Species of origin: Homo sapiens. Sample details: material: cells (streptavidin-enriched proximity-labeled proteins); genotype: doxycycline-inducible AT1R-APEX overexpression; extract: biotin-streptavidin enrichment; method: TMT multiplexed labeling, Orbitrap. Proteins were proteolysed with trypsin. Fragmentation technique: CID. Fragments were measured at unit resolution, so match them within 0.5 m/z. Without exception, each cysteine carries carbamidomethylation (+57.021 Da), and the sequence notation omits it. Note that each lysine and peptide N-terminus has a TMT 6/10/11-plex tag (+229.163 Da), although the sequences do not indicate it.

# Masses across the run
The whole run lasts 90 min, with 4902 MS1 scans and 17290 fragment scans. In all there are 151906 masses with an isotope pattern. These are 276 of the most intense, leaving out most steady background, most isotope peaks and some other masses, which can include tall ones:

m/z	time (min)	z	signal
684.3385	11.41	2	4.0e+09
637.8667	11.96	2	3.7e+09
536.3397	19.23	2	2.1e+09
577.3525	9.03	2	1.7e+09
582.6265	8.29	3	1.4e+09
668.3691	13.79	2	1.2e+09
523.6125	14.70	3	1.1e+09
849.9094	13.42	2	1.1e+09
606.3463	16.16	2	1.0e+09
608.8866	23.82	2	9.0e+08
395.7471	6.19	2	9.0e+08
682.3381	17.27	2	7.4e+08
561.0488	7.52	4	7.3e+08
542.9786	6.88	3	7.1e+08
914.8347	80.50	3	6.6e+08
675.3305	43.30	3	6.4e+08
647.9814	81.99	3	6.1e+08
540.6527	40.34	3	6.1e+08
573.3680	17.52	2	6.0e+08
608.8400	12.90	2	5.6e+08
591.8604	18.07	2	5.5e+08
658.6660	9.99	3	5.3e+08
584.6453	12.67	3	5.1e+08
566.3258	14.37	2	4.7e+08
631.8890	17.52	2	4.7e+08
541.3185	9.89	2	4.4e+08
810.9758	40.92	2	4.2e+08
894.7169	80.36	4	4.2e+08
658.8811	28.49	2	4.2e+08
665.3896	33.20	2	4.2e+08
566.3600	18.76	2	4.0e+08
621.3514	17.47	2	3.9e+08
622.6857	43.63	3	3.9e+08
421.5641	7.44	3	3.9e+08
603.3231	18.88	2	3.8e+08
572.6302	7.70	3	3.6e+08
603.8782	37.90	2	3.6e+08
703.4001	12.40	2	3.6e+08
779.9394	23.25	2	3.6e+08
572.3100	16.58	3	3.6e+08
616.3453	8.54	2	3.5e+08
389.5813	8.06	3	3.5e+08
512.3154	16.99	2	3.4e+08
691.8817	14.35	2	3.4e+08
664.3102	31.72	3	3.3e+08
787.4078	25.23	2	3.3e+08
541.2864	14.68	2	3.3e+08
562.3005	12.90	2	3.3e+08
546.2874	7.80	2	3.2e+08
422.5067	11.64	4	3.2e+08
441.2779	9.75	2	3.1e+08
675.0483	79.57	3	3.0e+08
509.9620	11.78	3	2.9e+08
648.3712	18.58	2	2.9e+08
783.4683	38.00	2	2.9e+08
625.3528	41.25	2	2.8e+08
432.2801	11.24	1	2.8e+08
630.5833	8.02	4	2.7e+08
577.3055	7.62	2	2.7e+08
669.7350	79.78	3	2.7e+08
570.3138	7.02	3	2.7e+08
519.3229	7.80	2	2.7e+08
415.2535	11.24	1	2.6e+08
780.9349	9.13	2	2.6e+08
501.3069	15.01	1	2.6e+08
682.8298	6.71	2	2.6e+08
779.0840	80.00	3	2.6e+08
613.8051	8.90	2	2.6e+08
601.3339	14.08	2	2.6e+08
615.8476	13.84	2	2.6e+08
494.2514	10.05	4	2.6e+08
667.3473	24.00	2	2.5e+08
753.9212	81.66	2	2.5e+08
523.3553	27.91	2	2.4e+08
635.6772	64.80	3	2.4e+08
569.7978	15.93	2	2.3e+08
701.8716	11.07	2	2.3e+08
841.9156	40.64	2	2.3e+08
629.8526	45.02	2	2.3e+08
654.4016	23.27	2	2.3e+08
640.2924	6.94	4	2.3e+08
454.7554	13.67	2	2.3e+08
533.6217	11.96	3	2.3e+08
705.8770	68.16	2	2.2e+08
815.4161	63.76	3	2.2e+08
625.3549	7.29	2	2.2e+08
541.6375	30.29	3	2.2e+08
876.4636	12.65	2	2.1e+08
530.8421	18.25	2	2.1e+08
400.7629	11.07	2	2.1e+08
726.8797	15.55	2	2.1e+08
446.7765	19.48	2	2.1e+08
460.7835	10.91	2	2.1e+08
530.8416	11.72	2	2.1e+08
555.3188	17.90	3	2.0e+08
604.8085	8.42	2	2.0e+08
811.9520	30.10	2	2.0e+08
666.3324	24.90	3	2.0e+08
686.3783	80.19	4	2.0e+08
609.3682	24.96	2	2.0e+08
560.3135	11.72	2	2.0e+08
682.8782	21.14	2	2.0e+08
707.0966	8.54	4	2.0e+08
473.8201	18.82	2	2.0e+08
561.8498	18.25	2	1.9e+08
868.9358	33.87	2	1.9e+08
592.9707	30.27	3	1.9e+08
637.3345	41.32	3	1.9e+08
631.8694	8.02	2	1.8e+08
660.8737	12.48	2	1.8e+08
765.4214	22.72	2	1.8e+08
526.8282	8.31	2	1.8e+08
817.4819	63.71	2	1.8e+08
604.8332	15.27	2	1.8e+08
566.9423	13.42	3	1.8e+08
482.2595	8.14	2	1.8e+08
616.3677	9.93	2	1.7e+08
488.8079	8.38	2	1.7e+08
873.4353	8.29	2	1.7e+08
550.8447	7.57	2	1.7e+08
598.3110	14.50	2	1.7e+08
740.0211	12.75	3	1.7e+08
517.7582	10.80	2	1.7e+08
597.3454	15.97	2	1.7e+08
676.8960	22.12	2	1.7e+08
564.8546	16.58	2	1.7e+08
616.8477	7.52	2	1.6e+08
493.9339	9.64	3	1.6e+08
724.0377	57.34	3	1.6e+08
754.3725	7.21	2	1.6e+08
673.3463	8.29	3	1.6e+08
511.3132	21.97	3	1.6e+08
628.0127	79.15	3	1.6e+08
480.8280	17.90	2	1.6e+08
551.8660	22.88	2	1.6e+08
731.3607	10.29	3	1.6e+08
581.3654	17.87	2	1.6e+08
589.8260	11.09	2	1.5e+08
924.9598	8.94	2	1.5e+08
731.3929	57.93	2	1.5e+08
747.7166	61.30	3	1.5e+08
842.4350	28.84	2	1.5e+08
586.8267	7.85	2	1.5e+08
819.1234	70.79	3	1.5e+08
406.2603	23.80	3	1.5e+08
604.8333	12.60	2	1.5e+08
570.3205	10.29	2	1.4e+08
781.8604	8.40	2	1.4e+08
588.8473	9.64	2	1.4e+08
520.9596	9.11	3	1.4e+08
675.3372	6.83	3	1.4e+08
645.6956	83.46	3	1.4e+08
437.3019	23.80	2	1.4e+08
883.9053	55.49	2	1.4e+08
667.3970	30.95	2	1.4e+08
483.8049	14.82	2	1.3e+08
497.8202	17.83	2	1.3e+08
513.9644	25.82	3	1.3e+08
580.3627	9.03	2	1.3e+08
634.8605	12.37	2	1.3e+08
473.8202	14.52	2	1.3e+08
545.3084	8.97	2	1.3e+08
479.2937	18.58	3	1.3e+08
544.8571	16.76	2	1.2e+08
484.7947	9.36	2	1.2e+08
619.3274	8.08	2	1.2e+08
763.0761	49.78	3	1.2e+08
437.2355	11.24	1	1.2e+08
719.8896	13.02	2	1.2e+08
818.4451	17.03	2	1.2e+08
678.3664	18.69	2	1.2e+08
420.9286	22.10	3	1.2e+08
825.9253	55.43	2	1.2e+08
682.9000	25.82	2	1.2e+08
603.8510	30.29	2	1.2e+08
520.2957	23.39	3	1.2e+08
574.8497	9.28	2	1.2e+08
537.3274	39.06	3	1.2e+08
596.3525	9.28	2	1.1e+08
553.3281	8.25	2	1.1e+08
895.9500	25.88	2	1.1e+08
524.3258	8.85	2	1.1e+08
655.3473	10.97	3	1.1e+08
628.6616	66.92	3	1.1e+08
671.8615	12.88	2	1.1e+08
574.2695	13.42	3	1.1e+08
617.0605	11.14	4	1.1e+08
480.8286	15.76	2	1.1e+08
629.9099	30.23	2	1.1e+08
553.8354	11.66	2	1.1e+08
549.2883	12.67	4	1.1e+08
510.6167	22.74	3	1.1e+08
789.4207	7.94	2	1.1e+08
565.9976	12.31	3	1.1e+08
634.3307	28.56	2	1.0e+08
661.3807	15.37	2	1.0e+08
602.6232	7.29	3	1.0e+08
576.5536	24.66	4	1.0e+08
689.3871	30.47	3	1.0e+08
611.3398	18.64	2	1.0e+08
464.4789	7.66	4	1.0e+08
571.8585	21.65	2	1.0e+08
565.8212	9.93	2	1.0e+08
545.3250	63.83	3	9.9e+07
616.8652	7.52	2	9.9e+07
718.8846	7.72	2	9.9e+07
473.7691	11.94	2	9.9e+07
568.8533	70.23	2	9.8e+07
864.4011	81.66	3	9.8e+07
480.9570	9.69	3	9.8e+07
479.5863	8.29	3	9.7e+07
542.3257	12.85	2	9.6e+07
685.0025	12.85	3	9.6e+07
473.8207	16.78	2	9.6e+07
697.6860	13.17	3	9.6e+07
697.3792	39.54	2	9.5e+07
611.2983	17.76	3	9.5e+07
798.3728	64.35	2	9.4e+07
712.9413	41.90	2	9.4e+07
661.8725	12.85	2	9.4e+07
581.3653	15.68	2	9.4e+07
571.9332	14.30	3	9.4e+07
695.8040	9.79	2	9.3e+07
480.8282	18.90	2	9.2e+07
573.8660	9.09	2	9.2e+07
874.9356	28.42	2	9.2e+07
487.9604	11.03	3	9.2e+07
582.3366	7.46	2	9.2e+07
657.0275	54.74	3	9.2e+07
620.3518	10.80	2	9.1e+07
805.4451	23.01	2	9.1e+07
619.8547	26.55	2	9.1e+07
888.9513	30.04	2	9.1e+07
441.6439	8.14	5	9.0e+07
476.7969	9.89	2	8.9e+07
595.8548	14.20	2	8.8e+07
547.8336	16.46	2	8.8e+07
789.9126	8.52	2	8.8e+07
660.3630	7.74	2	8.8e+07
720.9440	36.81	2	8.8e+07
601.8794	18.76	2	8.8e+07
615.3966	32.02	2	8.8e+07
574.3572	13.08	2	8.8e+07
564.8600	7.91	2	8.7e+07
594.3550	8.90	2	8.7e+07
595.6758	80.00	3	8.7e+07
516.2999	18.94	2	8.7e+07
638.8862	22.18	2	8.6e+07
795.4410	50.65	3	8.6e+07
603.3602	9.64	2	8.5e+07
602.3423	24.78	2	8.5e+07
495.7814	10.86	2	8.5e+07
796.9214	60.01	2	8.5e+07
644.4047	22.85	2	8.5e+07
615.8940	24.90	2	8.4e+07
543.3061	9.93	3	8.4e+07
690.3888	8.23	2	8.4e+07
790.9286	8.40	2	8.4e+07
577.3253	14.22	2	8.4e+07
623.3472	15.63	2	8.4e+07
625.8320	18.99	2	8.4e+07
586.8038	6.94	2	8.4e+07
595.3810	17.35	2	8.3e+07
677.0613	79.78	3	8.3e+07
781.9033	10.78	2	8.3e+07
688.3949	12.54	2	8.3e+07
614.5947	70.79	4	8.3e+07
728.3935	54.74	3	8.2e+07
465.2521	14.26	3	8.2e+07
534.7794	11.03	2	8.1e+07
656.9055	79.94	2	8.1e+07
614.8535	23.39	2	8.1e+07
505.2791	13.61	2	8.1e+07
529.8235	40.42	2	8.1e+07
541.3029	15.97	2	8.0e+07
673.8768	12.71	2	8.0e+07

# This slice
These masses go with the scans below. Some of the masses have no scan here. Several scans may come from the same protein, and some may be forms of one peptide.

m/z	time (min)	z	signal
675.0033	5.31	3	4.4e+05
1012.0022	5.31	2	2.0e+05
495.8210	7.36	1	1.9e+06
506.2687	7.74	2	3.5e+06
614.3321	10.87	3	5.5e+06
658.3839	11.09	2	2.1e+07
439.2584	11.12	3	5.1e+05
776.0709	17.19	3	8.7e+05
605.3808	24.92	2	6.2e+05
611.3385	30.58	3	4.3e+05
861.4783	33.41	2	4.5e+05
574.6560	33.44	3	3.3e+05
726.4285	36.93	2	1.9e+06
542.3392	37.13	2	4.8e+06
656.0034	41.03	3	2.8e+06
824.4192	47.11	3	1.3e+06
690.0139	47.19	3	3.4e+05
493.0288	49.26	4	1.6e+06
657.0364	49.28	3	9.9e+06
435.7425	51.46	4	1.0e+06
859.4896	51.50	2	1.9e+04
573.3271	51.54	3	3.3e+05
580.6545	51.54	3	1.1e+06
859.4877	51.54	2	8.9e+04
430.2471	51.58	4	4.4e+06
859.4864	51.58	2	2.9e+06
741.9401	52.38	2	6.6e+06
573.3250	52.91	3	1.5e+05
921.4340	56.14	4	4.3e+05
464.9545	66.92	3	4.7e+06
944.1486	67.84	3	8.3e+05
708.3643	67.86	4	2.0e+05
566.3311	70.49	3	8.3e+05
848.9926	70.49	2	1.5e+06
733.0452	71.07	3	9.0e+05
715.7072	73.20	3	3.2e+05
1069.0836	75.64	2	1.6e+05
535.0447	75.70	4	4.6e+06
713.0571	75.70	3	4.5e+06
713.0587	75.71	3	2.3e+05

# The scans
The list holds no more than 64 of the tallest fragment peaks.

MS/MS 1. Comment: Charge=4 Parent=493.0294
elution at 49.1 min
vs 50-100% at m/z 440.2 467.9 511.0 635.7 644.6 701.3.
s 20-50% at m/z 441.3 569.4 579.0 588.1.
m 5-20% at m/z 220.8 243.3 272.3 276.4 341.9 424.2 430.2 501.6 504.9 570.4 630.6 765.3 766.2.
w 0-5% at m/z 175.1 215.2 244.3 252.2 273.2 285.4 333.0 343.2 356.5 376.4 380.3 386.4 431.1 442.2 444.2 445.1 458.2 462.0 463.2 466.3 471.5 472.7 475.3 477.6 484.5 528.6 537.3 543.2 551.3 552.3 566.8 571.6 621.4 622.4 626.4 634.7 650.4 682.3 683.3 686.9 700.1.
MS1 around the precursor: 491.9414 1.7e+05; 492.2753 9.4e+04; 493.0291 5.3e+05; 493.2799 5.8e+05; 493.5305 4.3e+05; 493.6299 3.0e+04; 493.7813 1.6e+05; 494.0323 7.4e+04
Peaks accounted for: {"y2 +PR": 272.3, "y4 +PA": 440.2, "y4^2+": 220.8, "y5 +E": 569.4, "y5^2+": 285.4, "y6 +I": 682.3, "y6^2+": 341.9, "b8^2+": 588.1, "b9^2+ +L": 644.6, "b10^2+ +I": 701.3, "b11^2+ +E": 765.3, "y5-H2O": 551.3, "b8-H2O^2+": 579.0, "b9-H2O^2+": 635.7, "y4 M+1": 441.3, "y5 M+1": 570.4, "y6 M+1": 683.3}
Peptide: IHYLDTTTLIEPAPR (prob. 99%)

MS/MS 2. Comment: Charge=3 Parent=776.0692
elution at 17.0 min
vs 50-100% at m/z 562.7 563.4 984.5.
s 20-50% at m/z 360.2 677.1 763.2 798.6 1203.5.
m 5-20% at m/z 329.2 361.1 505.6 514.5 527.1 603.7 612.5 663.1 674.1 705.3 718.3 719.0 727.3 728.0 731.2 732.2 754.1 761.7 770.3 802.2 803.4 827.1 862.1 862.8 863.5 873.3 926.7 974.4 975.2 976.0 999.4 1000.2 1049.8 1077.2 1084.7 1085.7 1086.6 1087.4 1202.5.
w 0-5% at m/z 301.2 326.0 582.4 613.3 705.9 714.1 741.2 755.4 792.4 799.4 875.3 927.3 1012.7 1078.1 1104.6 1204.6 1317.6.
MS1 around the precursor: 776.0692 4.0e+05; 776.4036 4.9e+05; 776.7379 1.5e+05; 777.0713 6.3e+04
Peaks accounted for: {"y3 +GQR": 360.2, "y7": 731.2, "y8 +A": 802.2, "y9 +A": 873.3, "y10 +T": 974.4, "y12 +VE": 1202.5, "y13 +D": 1317.6, "y20^2+": 999.4, "b1 +V": 329.2, "b8^2+": 505.6, "b9^2+ +D": 562.7, "b11^2+ +VE": 677.1, "b12^2+ +T": 727.3, "b13^2+ +A": 763.2, "b14^2+ +A": 798.6, "b15^2+ +G": 827.1, "b18^2+ +AQD": 984.5, "b6-NH3": 792.4, "b12-H2O^2+": 718.3, "a1": 301.2, "parent-H2O^3+": 770.3, "y3 M+1": 361.1, "y10 M+1": 975.2}
Peptide: VGGRPIAEDVETAAGAQDGQR (prob. 99%)

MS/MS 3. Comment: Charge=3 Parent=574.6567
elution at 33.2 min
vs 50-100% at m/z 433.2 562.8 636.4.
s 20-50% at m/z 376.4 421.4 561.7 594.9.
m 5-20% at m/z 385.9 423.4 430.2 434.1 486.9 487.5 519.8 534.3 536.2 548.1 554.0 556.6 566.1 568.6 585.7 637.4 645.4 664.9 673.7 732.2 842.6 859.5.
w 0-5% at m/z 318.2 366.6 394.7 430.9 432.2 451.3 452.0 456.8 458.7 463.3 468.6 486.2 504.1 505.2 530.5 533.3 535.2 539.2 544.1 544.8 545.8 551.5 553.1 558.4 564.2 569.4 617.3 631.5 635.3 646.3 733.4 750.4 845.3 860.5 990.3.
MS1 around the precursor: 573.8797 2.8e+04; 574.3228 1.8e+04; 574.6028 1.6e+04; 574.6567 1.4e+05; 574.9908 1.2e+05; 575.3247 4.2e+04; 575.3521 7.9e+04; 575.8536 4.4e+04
Peaks accounted for: {"y1 +K": 376.4, "y2 +G": 433.2, "y3 +T": 534.3, "y4 +T": 635.3, "y5 +D": 750.4, "b6": 859.5, "b7^2+ +L": 486.9, "b9^2+ +DT": 594.9, "b10^2+ +T": 645.4, "y9-H2O^2+": 566.1, "b6-H2O^2+": 421.4, "b10-H2O^2+": 636.4, "b11-H2O^2+": 664.9, "parent-H2O^3+": 568.6, "y2 M+1": 434.1, "y3 M+1": 535.2, "b6 M+1": 860.5}
Peptide: SPCLTALDTTGK (prob. 99%)

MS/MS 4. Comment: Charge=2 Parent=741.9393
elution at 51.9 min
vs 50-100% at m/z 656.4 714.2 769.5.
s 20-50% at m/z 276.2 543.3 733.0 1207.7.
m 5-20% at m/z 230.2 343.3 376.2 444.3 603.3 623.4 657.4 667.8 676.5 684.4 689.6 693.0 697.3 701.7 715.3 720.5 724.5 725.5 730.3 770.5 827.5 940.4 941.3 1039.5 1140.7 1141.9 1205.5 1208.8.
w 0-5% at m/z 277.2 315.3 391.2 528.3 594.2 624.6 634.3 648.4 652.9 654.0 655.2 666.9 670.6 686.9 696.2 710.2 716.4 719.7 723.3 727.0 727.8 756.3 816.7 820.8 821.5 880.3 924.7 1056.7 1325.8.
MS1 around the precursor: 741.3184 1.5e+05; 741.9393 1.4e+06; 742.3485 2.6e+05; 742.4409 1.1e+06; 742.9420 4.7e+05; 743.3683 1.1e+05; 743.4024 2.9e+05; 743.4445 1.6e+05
Peaks accounted for: {"y2 +TR": 276.2, "y3 +D": 391.2, "y6 +PPE": 714.2, "y7 +I": 827.5, "y8 +L": 940.4, "y9 +V": 1039.5, "y10 +T": 1140.7, "b1 +L": 343.3, "b2 +T": 444.3, "b3 +V": 543.3, "b4 +L": 656.4, "b5 +I": 769.5, "b9": 1207.7, "y6-NH3": 697.3, "a1": 315.3, "parent-H2O^2+": 733.0, "b4 M+1": 657.4, "y6 M+1": 715.3, "b5 M+1": 770.5, "y8 M+1": 941.3, "y10 M+1": 1141.9, "b9 M+1": 1208.8}
Peptide: LTVLIPPEDTR (prob. 99%)

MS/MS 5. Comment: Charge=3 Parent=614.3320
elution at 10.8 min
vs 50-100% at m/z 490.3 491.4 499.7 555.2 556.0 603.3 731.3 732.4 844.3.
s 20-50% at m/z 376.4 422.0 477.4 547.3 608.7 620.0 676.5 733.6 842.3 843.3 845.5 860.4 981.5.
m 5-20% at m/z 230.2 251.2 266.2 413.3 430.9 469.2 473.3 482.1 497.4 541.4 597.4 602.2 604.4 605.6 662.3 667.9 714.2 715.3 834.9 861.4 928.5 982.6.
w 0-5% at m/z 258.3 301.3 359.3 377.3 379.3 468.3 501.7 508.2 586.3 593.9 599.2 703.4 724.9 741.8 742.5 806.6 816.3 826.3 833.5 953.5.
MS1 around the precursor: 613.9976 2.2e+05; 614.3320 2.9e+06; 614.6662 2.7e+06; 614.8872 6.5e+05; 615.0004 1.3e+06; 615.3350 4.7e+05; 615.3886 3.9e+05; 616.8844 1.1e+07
Peaks accounted for: {"y1 +K": 376.4, "y2 +N": 490.3, "y3 +L": 603.3, "y4 +E": 732.4, "y5 +Q": 860.4, "y5^2+": 430.9, "y6^2+ +H": 499.7, "y7^2+ +L": 556.0, "y10^2+ +NEE": 741.8, "b3 +ENE": 602.2, "b4 +E": 731.3, "b5 +L": 844.3, "b6 +H": 981.5, "b6^2+": 491.4, "b7^2+ +Q": 555.2, "b8^2+ +E": 620.0, "b9^2+ +L": 676.5, "y3-NH3": 586.3, "b4-NH3": 714.2, "b6-H2O^2+": 482.1, "b2 or y2-NH3": 473.3, "y1 M+1": 377.3, "y3 M+1": 604.4, "b5 M+1": 845.5, "y5 M+1": 861.4, "b6 M+1": 982.6}
Peptide: ENEELHQELNK (prob. 99%)

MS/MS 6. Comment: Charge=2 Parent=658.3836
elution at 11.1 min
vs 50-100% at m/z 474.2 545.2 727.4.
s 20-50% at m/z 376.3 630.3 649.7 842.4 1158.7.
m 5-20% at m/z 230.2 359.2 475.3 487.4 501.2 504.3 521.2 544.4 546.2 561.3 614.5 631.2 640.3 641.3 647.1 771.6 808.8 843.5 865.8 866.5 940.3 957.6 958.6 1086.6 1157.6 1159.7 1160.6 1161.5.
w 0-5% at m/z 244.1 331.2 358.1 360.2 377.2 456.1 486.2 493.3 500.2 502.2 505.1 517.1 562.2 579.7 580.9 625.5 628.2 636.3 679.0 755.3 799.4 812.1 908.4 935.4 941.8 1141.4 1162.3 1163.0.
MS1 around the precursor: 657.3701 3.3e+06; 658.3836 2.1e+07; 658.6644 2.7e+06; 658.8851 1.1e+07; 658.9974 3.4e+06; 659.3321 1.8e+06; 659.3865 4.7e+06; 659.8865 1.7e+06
Peaks accounted for: {"y1 +K": 376.3, "y2 +Q": 504.3, "y3 +G": 561.3, "y5 +LP": 771.6, "y6 +A": 842.4, "y7 +D": 957.6, "b1 +E": 359.2, "b2 +D": 474.2, "b3 +A": 545.2, "b5 +LP": 755.3, "y2-H2O": 486.2, "y2-NH3": 487.4, "b4-H2O": 640.3, "a1": 331.2, "a4": 630.3, "a5": 727.4, "y4-NH3 or b4-NH3": 641.3, "b1 M+1": 360.2, "y1 M+1": 377.2, "b2 M+1": 475.3, "y2 M+1": 505.1, "b3 M+1": 546.2, "y3 M+1": 562.2, "y6 M+1": 843.5, "y7 M+1": 958.6}
Peptide: EDALPGQK (prob. 99%)

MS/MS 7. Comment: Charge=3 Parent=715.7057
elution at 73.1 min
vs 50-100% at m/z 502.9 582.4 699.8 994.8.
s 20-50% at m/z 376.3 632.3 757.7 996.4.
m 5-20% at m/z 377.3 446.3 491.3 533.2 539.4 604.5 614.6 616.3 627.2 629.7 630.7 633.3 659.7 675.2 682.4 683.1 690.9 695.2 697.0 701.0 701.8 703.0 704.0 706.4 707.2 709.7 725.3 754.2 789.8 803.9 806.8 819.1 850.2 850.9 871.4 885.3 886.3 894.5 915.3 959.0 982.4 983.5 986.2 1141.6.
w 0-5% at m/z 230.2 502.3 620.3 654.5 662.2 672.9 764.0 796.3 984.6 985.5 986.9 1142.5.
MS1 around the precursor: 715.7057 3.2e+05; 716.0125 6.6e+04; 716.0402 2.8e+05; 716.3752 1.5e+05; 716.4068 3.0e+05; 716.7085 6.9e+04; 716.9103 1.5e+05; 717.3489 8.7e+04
Peaks accounted for: {"y1 +K": 376.3, "y2 +Y": 539.4, "y3 +W": 725.3, "y5 +WA": 982.4, "y10^2+": 757.7, "y11^2+ +V": 806.8, "y12^2+ +S": 850.9, "b2 +SE": 446.3, "b3 +S": 533.2, "b4 +V": 632.3, "b9^2+": 582.4, "b10^2+ +W": 675.2, "b12^2+ +AW": 803.9, "b13^2+ +Y": 885.3, "y9-H2O^2+": 699.8, "b11-H2O^2+": 701.8, "y1 M+1": 377.3, "b4 M+1": 633.3, "y5 M+1": 983.5}
Peptide: SESVPPVTDWAWYK and a sodium ion in place of a proton (+21.982 Da), position not fixed by the fragments (prob. 90%)

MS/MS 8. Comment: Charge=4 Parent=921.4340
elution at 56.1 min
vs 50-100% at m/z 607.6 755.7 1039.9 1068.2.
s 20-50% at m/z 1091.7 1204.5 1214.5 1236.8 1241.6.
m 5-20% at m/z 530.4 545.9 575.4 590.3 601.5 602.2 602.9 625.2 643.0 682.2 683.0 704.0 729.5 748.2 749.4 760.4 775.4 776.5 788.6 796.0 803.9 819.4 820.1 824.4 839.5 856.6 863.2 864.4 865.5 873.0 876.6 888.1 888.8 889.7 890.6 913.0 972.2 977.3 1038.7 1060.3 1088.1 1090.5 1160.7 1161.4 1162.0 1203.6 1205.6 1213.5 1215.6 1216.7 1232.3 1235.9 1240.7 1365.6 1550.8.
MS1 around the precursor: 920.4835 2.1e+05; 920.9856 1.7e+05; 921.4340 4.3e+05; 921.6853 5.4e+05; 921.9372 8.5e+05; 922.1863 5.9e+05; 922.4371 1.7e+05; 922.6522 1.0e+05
Peaks accounted for: {"y6": 590.3, "y8 +GT": 748.2, "y11^2+ +PVD": 530.4, "y13 +PG": 1213.5, "y13^2+": 607.6, "y14^2+ +A": 643.0, "y16^2+ +PQ": 755.7, "y17^2+ +Q": 819.4, "y25^2+": 1160.7, "y26^2+ +C": 1240.7, "b7": 977.3, "b8 +L": 1090.5, "b8^2+": 545.9, "b9 +L": 1203.6, "b22^2+": 1235.9, "b9^2+ or b3-NH3": 602.2, "y9 or b5": 863.2}
Peptide: EEMDEGGLLCGEGPAASLQPQAPGPVDGTASAEGR (prob. 90%)

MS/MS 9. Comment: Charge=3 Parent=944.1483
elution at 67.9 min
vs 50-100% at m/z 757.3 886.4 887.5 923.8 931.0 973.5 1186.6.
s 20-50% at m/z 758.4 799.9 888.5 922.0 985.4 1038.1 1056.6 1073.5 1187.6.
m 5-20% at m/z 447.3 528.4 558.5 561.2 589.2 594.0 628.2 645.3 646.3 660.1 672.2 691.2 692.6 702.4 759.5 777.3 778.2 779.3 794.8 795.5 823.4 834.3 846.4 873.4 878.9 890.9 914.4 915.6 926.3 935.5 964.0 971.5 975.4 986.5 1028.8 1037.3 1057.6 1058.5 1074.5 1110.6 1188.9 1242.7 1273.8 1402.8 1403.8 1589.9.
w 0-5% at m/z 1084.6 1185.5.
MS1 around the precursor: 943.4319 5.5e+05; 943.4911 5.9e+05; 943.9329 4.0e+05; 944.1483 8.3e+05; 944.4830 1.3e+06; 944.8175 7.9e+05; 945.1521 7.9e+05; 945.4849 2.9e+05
Peaks accounted for: {"y5": 561.2, "y7 +PV": 757.3, "y8 +E": 886.4, "y9 +V": 985.4, "y10 +A": 1056.6, "y11 +E": 1185.5, "y12 +G": 1242.7, "b4": 645.3, "b6 +PM": 873.4, "b8 +TV": 1073.5, "b9 +I": 1186.6, "b9^2+": 594.0, "b10 +S": 1273.8, "b11 +E": 1402.8, "b13^2+ +GE": 794.8, "b16^2+ +GEA": 923.8, "y21-H2O^2+": 1084.6, "b4-NH3": 628.2, "b15-H2O^2+": 878.9, "b16-H2O^2+": 914.4, "b17-H2O^2+": 964.0, "b4 M+1": 646.3, "y7 M+1": 758.4, "y8 M+1": 887.5, "y9 M+1": 986.5, "y10 M+1": 1057.6, "b8 M+1": 1074.5, "b9 M+1": 1187.6}
Peptide: IQSSPMTVISEGEGEAVEPVDSIAR (prob. 99%)

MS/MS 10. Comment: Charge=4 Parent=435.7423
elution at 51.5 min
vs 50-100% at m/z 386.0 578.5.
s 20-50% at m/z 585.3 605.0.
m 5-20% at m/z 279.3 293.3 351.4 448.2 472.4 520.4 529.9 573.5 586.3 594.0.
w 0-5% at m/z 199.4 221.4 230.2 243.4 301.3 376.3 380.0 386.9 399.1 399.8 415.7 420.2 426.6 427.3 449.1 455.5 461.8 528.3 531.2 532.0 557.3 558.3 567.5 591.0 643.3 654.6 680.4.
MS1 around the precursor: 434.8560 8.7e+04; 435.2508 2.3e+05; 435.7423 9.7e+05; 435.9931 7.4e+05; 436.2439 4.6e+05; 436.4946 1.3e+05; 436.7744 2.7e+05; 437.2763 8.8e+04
Peaks accounted for: none
Peptide: unassigned

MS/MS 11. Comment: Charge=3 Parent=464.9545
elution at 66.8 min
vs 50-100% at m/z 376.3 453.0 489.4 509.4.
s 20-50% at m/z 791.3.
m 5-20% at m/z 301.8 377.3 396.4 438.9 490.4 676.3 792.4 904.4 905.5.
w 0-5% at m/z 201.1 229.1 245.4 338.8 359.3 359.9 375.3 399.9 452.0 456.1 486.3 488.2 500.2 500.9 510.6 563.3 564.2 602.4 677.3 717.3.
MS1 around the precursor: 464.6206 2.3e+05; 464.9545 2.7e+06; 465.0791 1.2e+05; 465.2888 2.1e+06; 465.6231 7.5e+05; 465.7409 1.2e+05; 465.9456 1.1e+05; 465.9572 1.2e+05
Peaks accounted for: {"y1 +K": 376.3, "y2 +L": 489.4, "y2^2+": 245.4, "y3^2+ +L": 301.8, "b5": 791.3, "b5^2+": 396.4, "b6 +L": 904.4, "b6^2+": 453.0, "y1-NH3": 359.3, "b5 M+1": 792.4, "b6 M+1": 905.5}
Peptide: M[Oxidation]LDSVLLK (prob. 85%) or DFAIDIIK (prob. 5%)
Another sequence also explains some of the peaks.

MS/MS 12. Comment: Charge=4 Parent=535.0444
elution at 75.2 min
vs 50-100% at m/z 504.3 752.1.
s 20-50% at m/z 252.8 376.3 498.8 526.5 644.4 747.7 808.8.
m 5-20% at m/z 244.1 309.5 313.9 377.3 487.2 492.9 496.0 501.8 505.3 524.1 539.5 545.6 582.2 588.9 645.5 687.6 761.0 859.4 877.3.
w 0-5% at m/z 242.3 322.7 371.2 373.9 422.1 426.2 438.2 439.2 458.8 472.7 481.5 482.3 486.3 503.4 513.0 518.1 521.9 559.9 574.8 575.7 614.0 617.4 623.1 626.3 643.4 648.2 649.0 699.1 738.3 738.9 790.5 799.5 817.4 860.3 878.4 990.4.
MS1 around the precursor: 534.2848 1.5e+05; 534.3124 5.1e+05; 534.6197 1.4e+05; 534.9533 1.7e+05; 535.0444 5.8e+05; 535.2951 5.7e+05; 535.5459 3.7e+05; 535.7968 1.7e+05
Peaks accounted for: {"y1 +K": 376.3, "y2 +Q": 504.3, "y2^2+": 252.8, "y3 +I": 617.4, "y3^2+": 309.5, "y7^2+": 574.8, "y9^2+ +TF": 699.1, "y10^2+ +P": 747.7, "b4": 644.4, "b11^2+": 761.0, "b12^2+ +I": 817.4, "b11-H2O^2+": 752.1, "b12-H2O^2+": 808.8, "y1 M+1": 377.3, "y2 M+1": 505.3, "b4 M+1": 645.5}
Peptide: EVSVPTFSWEEIQK (prob. 99%)

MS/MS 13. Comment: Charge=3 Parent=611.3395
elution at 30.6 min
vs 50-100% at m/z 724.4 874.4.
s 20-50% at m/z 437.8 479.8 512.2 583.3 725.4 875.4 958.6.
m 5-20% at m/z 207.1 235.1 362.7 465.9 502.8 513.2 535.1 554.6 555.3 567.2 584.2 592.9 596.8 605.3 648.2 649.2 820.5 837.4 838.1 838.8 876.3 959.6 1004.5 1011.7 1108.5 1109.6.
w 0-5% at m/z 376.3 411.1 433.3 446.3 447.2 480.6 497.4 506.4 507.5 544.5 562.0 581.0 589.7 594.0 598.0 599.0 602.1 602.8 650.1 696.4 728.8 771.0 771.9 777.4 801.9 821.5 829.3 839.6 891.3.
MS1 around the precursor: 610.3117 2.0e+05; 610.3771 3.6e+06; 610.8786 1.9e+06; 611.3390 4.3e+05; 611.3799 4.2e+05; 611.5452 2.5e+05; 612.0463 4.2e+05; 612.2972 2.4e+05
Peaks accounted for: {"y4": 535.1, "y5 +L": 648.2, "y6 +E": 777.4, "y7 +P": 874.4, "y7^2+": 437.8, "y8^2+ +H": 506.4, "y9 +P": 1108.5, "y9^2+": 555.3, "y13^3+": 502.8, "b3 +PGQ": 512.2, "b5 +VL": 724.4, "b7 +PH": 958.6, "b7^2+": 479.8, "b9^2+ +PE": 592.9, "b13^2+": 829.3, "b13-H2O^2+": 820.5, "a4": 583.3, "a5": 696.4, "parent-H2O^3+": 605.3, "b3 M+1": 513.2, "y5 M+1": 649.2, "b5 M+1": 725.4, "y7 M+1": 875.4, "b7 M+1": 959.6, "y9 M+1": 1109.6}
Peptide: PGQVLPHPELCTVR (prob. 99%)

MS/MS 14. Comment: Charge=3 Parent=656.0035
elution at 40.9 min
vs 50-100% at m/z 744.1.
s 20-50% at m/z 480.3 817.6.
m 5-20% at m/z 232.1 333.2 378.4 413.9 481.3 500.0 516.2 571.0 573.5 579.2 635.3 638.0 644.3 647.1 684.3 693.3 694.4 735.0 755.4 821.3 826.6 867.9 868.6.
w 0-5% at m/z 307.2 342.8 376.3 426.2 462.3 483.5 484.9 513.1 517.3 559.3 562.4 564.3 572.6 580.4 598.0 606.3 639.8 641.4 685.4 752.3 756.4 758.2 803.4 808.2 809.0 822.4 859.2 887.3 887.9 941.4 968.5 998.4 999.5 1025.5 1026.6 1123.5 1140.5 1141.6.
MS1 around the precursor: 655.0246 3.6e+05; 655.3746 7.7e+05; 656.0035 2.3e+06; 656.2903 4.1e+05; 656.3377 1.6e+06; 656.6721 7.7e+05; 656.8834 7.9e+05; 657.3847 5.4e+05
Peaks accounted for: {"y2 +GR": 232.1, "y3 +T": 333.2, "y4 +F": 480.3, "y5 +V": 579.2, "y6 +N": 693.3, "y7 +Q": 821.3, "y8 +F": 968.5, "y9 +G": 1025.5, "y10 +D": 1140.5, "y11^2+ +A": 606.3, "b4": 516.2, "b6 +PA": 684.3, "b7 +A": 755.4, "b7^2+": 378.4, "b8^2+ +A": 413.9, "b9 +D": 941.4, "b10 +G": 998.4, "b10^2+": 500.0, "b11^2+ +F": 573.5, "b14^2+ +QNV": 744.1, "b15^2+ +F": 817.6, "b16^2+ +T": 867.9, "y7-H2O": 803.4, "b11-H2O^2+": 564.3, "b14-H2O^2+": 735.0, "y4 M+1": 481.3, "b4 M+1": 517.3, "b7 M+1": 756.4, "y7 M+1": 822.4, "b10 M+1": 999.5, "y9 M+1": 1026.6}
Peptide: ASGAPAAADGFQNVFTGR (prob. 99%)

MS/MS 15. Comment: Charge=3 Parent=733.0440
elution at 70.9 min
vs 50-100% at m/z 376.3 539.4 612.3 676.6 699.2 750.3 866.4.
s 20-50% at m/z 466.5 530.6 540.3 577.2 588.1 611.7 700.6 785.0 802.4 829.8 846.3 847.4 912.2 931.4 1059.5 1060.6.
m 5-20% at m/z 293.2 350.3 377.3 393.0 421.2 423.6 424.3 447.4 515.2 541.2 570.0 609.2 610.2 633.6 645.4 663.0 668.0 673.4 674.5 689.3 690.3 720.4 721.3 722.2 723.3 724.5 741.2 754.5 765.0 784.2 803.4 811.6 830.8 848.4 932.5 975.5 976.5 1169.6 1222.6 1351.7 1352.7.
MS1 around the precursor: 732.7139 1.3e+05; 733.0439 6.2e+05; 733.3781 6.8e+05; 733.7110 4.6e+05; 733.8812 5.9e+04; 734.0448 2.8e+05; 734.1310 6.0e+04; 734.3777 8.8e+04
Peaks accounted for: {"y1 +K": 376.3, "y2 +Y": 539.4, "y3 +C": 699.2, "y3^2+": 350.3, "y4 +F": 846.3, "y4^2+": 423.6, "y5 +E": 975.5, "y6^2+ +Y": 570.0, "y7^2+ +Q": 633.6, "b3 +MVQ": 588.1, "b4 +T": 689.3, "b5 +L": 802.4, "b6 +E": 931.4, "b6^2+": 466.5, "b7 +Q": 1059.5, "b7^2+": 530.6, "b8 +Y": 1222.6, "b8^2+": 611.7, "b9 +E": 1351.7, "b9^2+": 676.6, "b10^2+ +F": 750.3, "b11^2+ +C": 829.8, "y1 M+1": 377.3, "y2 M+1": 540.3, "b5 M+1": 803.4, "y4 M+1": 847.4, "b6 M+1": 932.5}
Peptide: MVQTLEQYEFCYK (prob. 90%)

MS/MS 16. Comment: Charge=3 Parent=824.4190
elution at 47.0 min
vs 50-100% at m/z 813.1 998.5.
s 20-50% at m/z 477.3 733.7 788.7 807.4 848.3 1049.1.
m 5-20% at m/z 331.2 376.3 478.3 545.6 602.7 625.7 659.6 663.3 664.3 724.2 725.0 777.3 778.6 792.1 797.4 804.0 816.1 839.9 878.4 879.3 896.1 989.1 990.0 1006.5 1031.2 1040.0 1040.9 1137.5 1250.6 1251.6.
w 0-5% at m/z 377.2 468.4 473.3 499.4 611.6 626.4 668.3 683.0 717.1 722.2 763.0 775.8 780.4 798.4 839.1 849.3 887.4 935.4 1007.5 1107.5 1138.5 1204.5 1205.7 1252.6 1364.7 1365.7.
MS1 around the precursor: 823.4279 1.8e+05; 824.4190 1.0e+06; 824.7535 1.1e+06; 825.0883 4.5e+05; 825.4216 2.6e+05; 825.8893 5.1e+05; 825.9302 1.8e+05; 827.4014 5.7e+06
Peaks accounted for: {"y1 +K": 376.3, "y2 +T": 477.3, "y3 +W": 663.3, "y4 +N": 777.3, "y5 +T": 878.4, "y6 +Q": 1006.5, "y7 +T": 1107.5, "b1 +T": 331.2, "b3 +PA": 499.4, "b7": 935.4, "b9 +SD": 1137.5, "b10 +L": 1250.6, "b11 +N": 1364.7, "b11^2+": 683.0, "b12^2+ +T": 733.7, "b13^2+ +Q": 797.4, "b14^2+ +T": 848.3, "b15-H2O^2+": 896.1, "b16-H2O^2+": 989.1, "y1 M+1": 377.2, "y2 M+1": 478.3, "y3 M+1": 664.3, "y5 M+1": 879.3, "y6 M+1": 1007.5, "b9 M+1": 1138.5, "b11 M+1": 1365.7}
Peptide: TPASSDFSDLNTQTNWTK (prob. 99%)

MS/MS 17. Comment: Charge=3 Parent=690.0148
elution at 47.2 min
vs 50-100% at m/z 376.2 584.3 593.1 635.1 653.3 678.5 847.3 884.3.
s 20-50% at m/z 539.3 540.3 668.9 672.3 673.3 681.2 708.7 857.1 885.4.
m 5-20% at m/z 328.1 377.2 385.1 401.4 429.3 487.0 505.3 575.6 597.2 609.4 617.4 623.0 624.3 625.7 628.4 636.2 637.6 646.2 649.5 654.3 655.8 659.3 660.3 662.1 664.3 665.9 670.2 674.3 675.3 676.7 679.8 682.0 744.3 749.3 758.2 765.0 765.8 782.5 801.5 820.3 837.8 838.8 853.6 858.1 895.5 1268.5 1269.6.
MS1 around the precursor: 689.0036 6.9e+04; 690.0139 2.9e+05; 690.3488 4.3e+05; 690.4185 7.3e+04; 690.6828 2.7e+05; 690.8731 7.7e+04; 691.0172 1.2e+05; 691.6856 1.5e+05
Peaks accounted for: {"y1 +K": 376.2, "y2 +Y": 539.3, "y3 +N": 653.3, "y5^2+ +GF": 429.3, "y8^2+ +PDD": 593.1, "b4": 672.3, "b6 +PD": 884.3, "b10": 1268.5, "b10^2+": 635.1, "b11^2+ +F": 708.7, "b13^2+ +NY": 847.3, "b10-H2O^2+": 625.7, "b13-H2O^2+": 837.8, "y1 M+1": 377.2, "b6 M+1": 885.4, "b10 M+1": 1269.6}
Peptide: VLDDPDPDDGFNYK (prob. 99%)

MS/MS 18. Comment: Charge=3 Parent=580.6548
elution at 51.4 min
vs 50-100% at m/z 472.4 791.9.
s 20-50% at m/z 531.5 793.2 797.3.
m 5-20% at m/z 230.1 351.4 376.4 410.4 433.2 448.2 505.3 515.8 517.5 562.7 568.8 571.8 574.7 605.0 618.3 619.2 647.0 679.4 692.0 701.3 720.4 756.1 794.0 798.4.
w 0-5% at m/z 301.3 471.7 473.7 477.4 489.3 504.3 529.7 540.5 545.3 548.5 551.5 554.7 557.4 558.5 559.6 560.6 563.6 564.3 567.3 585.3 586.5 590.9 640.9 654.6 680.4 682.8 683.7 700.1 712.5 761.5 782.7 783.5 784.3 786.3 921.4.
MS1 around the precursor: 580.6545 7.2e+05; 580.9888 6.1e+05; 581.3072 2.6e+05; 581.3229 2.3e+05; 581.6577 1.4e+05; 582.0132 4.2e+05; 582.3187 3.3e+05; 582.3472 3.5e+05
Peaks accounted for: {"y1 +K": 376.4, "y2 +G": 433.2, "y4 +FV": 679.4, "y6^2+ +LE[Cation:Na]": 472.4, "y7^2+ +D": 529.7, "y10^2+ +FHP": 720.4, "b1 +A": 301.3, "b2 +F": 448.2, "b3 +H": 585.3, "b5 +PD": 797.3, "b7^2+ +LE[Cation:Na]": 531.5, "b3-H2O": 567.3, "a3": 557.4, "y4 M+1": 680.4, "b5 M+1": 798.4}
Peptide: AFHPDLEFVGK and a sodium ion in place of a proton (+21.982 Da), position not fixed by the fragments (prob. 90%)

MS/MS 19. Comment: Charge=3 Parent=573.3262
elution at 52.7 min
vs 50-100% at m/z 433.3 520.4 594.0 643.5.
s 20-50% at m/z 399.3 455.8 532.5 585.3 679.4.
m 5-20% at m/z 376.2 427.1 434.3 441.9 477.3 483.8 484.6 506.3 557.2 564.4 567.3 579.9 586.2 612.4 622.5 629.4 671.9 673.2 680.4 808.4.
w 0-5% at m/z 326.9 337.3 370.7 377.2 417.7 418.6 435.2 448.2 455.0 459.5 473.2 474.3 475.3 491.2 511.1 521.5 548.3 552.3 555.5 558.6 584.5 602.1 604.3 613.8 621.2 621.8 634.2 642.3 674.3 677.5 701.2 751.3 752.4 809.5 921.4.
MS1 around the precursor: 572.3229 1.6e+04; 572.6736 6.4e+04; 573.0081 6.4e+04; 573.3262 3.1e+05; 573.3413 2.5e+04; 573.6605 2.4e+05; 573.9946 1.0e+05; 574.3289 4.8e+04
Against scan 18, the neutral mass is about 21.99 Da lighter. The peaks in common include scan 18's b2, b3, y1, y2 and y4. Shifted by that mass, divided by the ion's charge: scan 18's b7^2+ to 520.4.
Peaks accounted for: {"y1 +K": 376.2, "y2 +G": 433.3, "y3 +V": 532.5, "y4 +F": 679.4, "y5 +E": 808.4, "y6 +L": 921.4, "b2 +AF": 448.2, "b3 +H": 585.3, "b5^2+ +PD": 399.3, "b6^2+ +L": 455.8, "b7^2+ +E": 520.4, "b8^2+ +F": 594.0, "b9^2+ +V": 643.5, "b10^2+ +G": 671.9, "y1 M+1": 377.2, "y2 M+1": 434.3, "b3 M+1": 586.2, "y4 M+1": 680.4, "y5 M+1": 809.5}
Peptide: AFHPDLEFVGK (prob. 99%)

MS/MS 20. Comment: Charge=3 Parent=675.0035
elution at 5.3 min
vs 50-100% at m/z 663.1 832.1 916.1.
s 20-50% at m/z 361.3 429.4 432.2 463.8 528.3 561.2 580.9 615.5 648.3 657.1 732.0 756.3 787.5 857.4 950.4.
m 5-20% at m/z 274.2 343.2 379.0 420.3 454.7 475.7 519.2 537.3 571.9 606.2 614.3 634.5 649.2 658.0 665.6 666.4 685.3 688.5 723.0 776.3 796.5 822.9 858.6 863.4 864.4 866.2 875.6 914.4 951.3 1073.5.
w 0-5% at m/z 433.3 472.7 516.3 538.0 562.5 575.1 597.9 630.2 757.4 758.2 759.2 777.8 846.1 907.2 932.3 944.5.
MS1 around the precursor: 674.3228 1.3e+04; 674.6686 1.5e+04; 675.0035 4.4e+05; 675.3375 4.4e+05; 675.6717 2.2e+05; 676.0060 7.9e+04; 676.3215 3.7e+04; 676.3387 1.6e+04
Peaks accounted for: {"y2 +VR": 274.2, "y3 +S": 361.3, "y5 +EA": 561.2, "y6 +S": 648.3, "y7 +Q": 776.3, "y8 +S": 863.4, "y9 +S": 950.4, "y9^2+": 475.7, "y12^2+ +TSE": 634.5, "b3 +QQQ": 614.3, "b4 +A": 685.3, "b5 +A": 756.3, "b6 +T": 857.4, "b6^2+": 429.4, "b7 +S": 944.5, "b8 +E": 1073.5, "b8^2+": 537.3, "b9^2+ +S": 580.9, "b11^2+ +SQ": 688.5, "b12^2+ +S": 732.0, "b13^2+ +E": 796.5, "b14^2+ +A": 832.1, "b15^2+ +S": 875.6, "y6-H2O": 630.2, "y9-H2O": 932.3, "b8-H2O^2+": 528.3, "b9-H2O^2+": 571.9, "b10-H2O^2+": 615.5, "b12-H2O^2+": 723.0, "b13-H2O^2+": 787.5, "b14-H2O^2+": 822.9, "b16-H2O^2+": 916.1, "y3-H2O or b4^2+": 343.2, "y4 or y8^2+": 432.2, "y6 M+1": 649.2, "b5 M+1": 757.4, "b6 M+1": 858.6, "y8 M+1": 864.4, "y9 M+1": 951.3}
Peptide: QQQAATSESSQSEASVR (prob. 99%)

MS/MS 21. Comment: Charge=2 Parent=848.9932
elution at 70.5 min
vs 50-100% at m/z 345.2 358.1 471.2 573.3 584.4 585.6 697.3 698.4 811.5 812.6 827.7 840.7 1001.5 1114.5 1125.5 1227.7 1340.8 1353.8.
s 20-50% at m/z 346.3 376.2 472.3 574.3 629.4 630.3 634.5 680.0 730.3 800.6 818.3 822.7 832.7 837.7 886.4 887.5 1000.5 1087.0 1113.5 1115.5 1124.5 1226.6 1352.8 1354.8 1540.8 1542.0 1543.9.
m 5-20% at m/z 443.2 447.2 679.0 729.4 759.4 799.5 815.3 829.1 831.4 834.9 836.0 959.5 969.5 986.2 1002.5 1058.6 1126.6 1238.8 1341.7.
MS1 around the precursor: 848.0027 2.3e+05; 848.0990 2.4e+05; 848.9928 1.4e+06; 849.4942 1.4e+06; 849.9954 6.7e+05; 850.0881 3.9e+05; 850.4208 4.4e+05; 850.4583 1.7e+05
Peaks accounted for: {"y3 +IGR": 345.2, "y5 +LD": 573.3, "y8 +PTD": 886.4, "y9 +N": 1000.5, "y10 +I": 1113.5, "y11 +L": 1226.6, "b1 +Q": 358.1, "b2 +L": 471.2, "b3 +L": 584.4, "b5 +IN": 811.5, "b8 +PTD": 1124.5, "b10 +LD": 1352.8, "y4-NH3 or a2": 443.2}
Peptide: QLLINPTDLDIGR (prob. 99%)

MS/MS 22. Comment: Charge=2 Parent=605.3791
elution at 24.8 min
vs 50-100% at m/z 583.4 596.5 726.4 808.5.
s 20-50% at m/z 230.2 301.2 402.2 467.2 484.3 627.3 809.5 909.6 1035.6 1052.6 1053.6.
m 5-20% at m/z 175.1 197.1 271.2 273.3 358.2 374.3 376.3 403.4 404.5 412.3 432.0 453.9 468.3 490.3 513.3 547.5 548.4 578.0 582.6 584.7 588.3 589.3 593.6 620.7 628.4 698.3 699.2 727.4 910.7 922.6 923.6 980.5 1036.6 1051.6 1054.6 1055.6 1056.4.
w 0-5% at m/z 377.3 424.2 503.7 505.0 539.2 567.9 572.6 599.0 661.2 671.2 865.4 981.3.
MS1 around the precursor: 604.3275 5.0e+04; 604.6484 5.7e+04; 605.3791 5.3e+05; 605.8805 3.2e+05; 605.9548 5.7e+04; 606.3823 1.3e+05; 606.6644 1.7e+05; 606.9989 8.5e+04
Peaks accounted for: {"y1 +R": 175.1, "y4 +PVL": 484.3, "y5 +V": 583.4, "y7 +PQ": 808.5, "y8 +T": 909.6, "b1 +A": 301.2, "b2 +T": 402.2, "b4 +PQ": 627.3, "b5 +V": 726.4, "b7 +PV": 922.6, "b8 +L": 1035.6, "y2-NH3": 271.2, "y4-NH3": 467.2, "a1": 273.3, "a2": 374.3, "parent-H2O^2+": 596.5, "b2 M+1": 403.4, "y4-NH3 M+1": 468.3, "b4 M+1": 628.4, "b5 M+1": 727.4, "y7 M+1": 809.5, "y8 M+1": 910.7, "b7 M+1": 923.6, "b8 M+1": 1036.6}
Peptide: ATPQVPVLR (prob. 98%)

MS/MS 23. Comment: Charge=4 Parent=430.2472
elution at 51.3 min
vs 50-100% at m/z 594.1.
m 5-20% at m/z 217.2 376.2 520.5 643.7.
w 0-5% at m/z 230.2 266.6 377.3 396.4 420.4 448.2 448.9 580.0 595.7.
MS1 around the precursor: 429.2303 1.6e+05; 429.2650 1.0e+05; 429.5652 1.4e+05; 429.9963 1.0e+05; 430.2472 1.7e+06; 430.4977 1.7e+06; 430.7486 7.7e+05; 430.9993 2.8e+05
The same neutral mass as scan 19, in a different charge state. Recurring here: that scan's b7^2+, b8^2+, b9^2+ and y1.
Peaks accounted for: {"y1 +K": 376.2, "y2^2+ +G": 217.2, "y3^2+ +V": 266.6, "b7^2+": 520.5, "b8^2+ +F": 594.1, "b9^2+ +V": 643.7, "a2": 420.4, "y1 M+1": 377.3}
Peptide: AFHPDLEFVGK (prob. 99%)

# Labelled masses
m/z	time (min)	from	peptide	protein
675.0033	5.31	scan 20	QQQAATSESSQSEASVR	HUWE1
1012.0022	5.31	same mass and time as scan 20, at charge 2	QQQAATSESSQSEASVR	HUWE1
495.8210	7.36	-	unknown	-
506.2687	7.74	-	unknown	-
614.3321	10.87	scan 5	ENEELHQELNK	CEP89
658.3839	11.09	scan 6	EDALPGQK	BSG
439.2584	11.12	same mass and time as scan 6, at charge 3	EDALPGQK	BSG
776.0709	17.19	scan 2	VGGRPIAEDVETAAGAQDGQR	FMN2
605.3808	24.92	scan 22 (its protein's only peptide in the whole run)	ATPQVPVLR	TUBGCP2 (rests on one peptide)
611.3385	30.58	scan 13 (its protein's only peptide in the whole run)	PGQVLPHPELCTVR	SMYD5 (rests on one peptide)
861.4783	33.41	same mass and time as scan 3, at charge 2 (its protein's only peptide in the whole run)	SPCLTALDTTGK	DIP2A (rests on one peptide)
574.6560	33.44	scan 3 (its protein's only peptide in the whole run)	SPCLTALDTTGK	DIP2A (rests on one peptide)
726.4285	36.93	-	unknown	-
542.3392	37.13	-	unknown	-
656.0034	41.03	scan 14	ASGAPAAADGFQNVFTGR	FMN2
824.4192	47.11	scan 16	TPASSDFSDLNTQTNWTK	NHSL1
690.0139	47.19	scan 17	VLDDPDPDDGFNYK	CALU
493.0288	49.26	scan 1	IHYLDTTTLIEPAPR	CRKL
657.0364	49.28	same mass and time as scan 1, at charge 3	IHYLDTTTLIEPAPR	CRKL
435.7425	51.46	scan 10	unknown	-
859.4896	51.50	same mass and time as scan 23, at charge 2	AFHPDLEFVGK	FADS2
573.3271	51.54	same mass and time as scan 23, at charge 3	AFHPDLEFVGK	FADS2
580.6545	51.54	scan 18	AFHPDLEFVGK with a sodium ion in place of a proton (+21.982 Da); the site is not settled	FADS2
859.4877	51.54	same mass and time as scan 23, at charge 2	AFHPDLEFVGK	FADS2
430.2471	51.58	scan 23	AFHPDLEFVGK	FADS2
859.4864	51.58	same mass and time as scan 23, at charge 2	AFHPDLEFVGK	FADS2
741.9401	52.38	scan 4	LTVLIPPEDTR	KIRREL1
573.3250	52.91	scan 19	AFHPDLEFVGK	FADS2
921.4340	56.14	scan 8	EEMDEGGLLCGEGPAASLQPQAPGPVDGTASAEGR	NHSL1
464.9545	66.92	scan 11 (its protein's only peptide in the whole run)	M[Oxidation]LDSVLLK	SOS2 (rests on one peptide)
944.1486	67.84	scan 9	IQSSPMTVISEGEGEAVEPVDSIAR	NHSL1
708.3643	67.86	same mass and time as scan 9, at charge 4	IQSSPMTVISEGEGEAVEPVDSIAR	NHSL1
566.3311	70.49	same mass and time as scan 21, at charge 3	QLLINPTDLDIGR	KIRREL1
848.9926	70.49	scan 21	QLLINPTDLDIGR	KIRREL1
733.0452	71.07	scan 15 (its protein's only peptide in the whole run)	MVQTLEQYEFCYK	PTPRA (or a close relative) (rests on one peptide)
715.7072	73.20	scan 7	SESVPPVTDWAWYK with a sodium ion in place of a proton (+21.982 Da); the site is not settled	BSG
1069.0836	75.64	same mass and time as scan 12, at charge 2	EVSVPTFSWEEIQK	FADS2
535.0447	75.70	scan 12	EVSVPTFSWEEIQK	FADS2
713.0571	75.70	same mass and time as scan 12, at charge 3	EVSVPTFSWEEIQK	FADS2
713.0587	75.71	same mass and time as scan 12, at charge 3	EVSVPTFSWEEIQK	FADS2

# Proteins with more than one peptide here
- Scans 2 and 14: 2 peptides of Formin-2 (FMN2, Q9NZ56). These scans cover residues 154-174 and 523-540 of its 1722 residues.
- Scans 4 and 21: 2 peptides of Kin of IRRE-like protein 1 (KIRREL1, Q96J84). These scans cover residues 114-124 and 184-196 of its 757 residues.
- Scans 6 and 7: 2 peptides of Basigin (BSG, P35613). These scans cover residues 180-187 and 244-257 of its 385 residues.
- Scans 8, 9 and 16: 3 peptides of NHS-like protein 1 (NHSL1, Q5SYE7). These scans cover residues 180-197, 1521-1545 and 1562-1596 of its 1610 residues.
- Scans 12, 18, 19 and 23: 2 peptides of Acyl-CoA 6-desaturase (FADS2, O95864). These scans cover residues 15-28 and 74-84 of its 444 residues.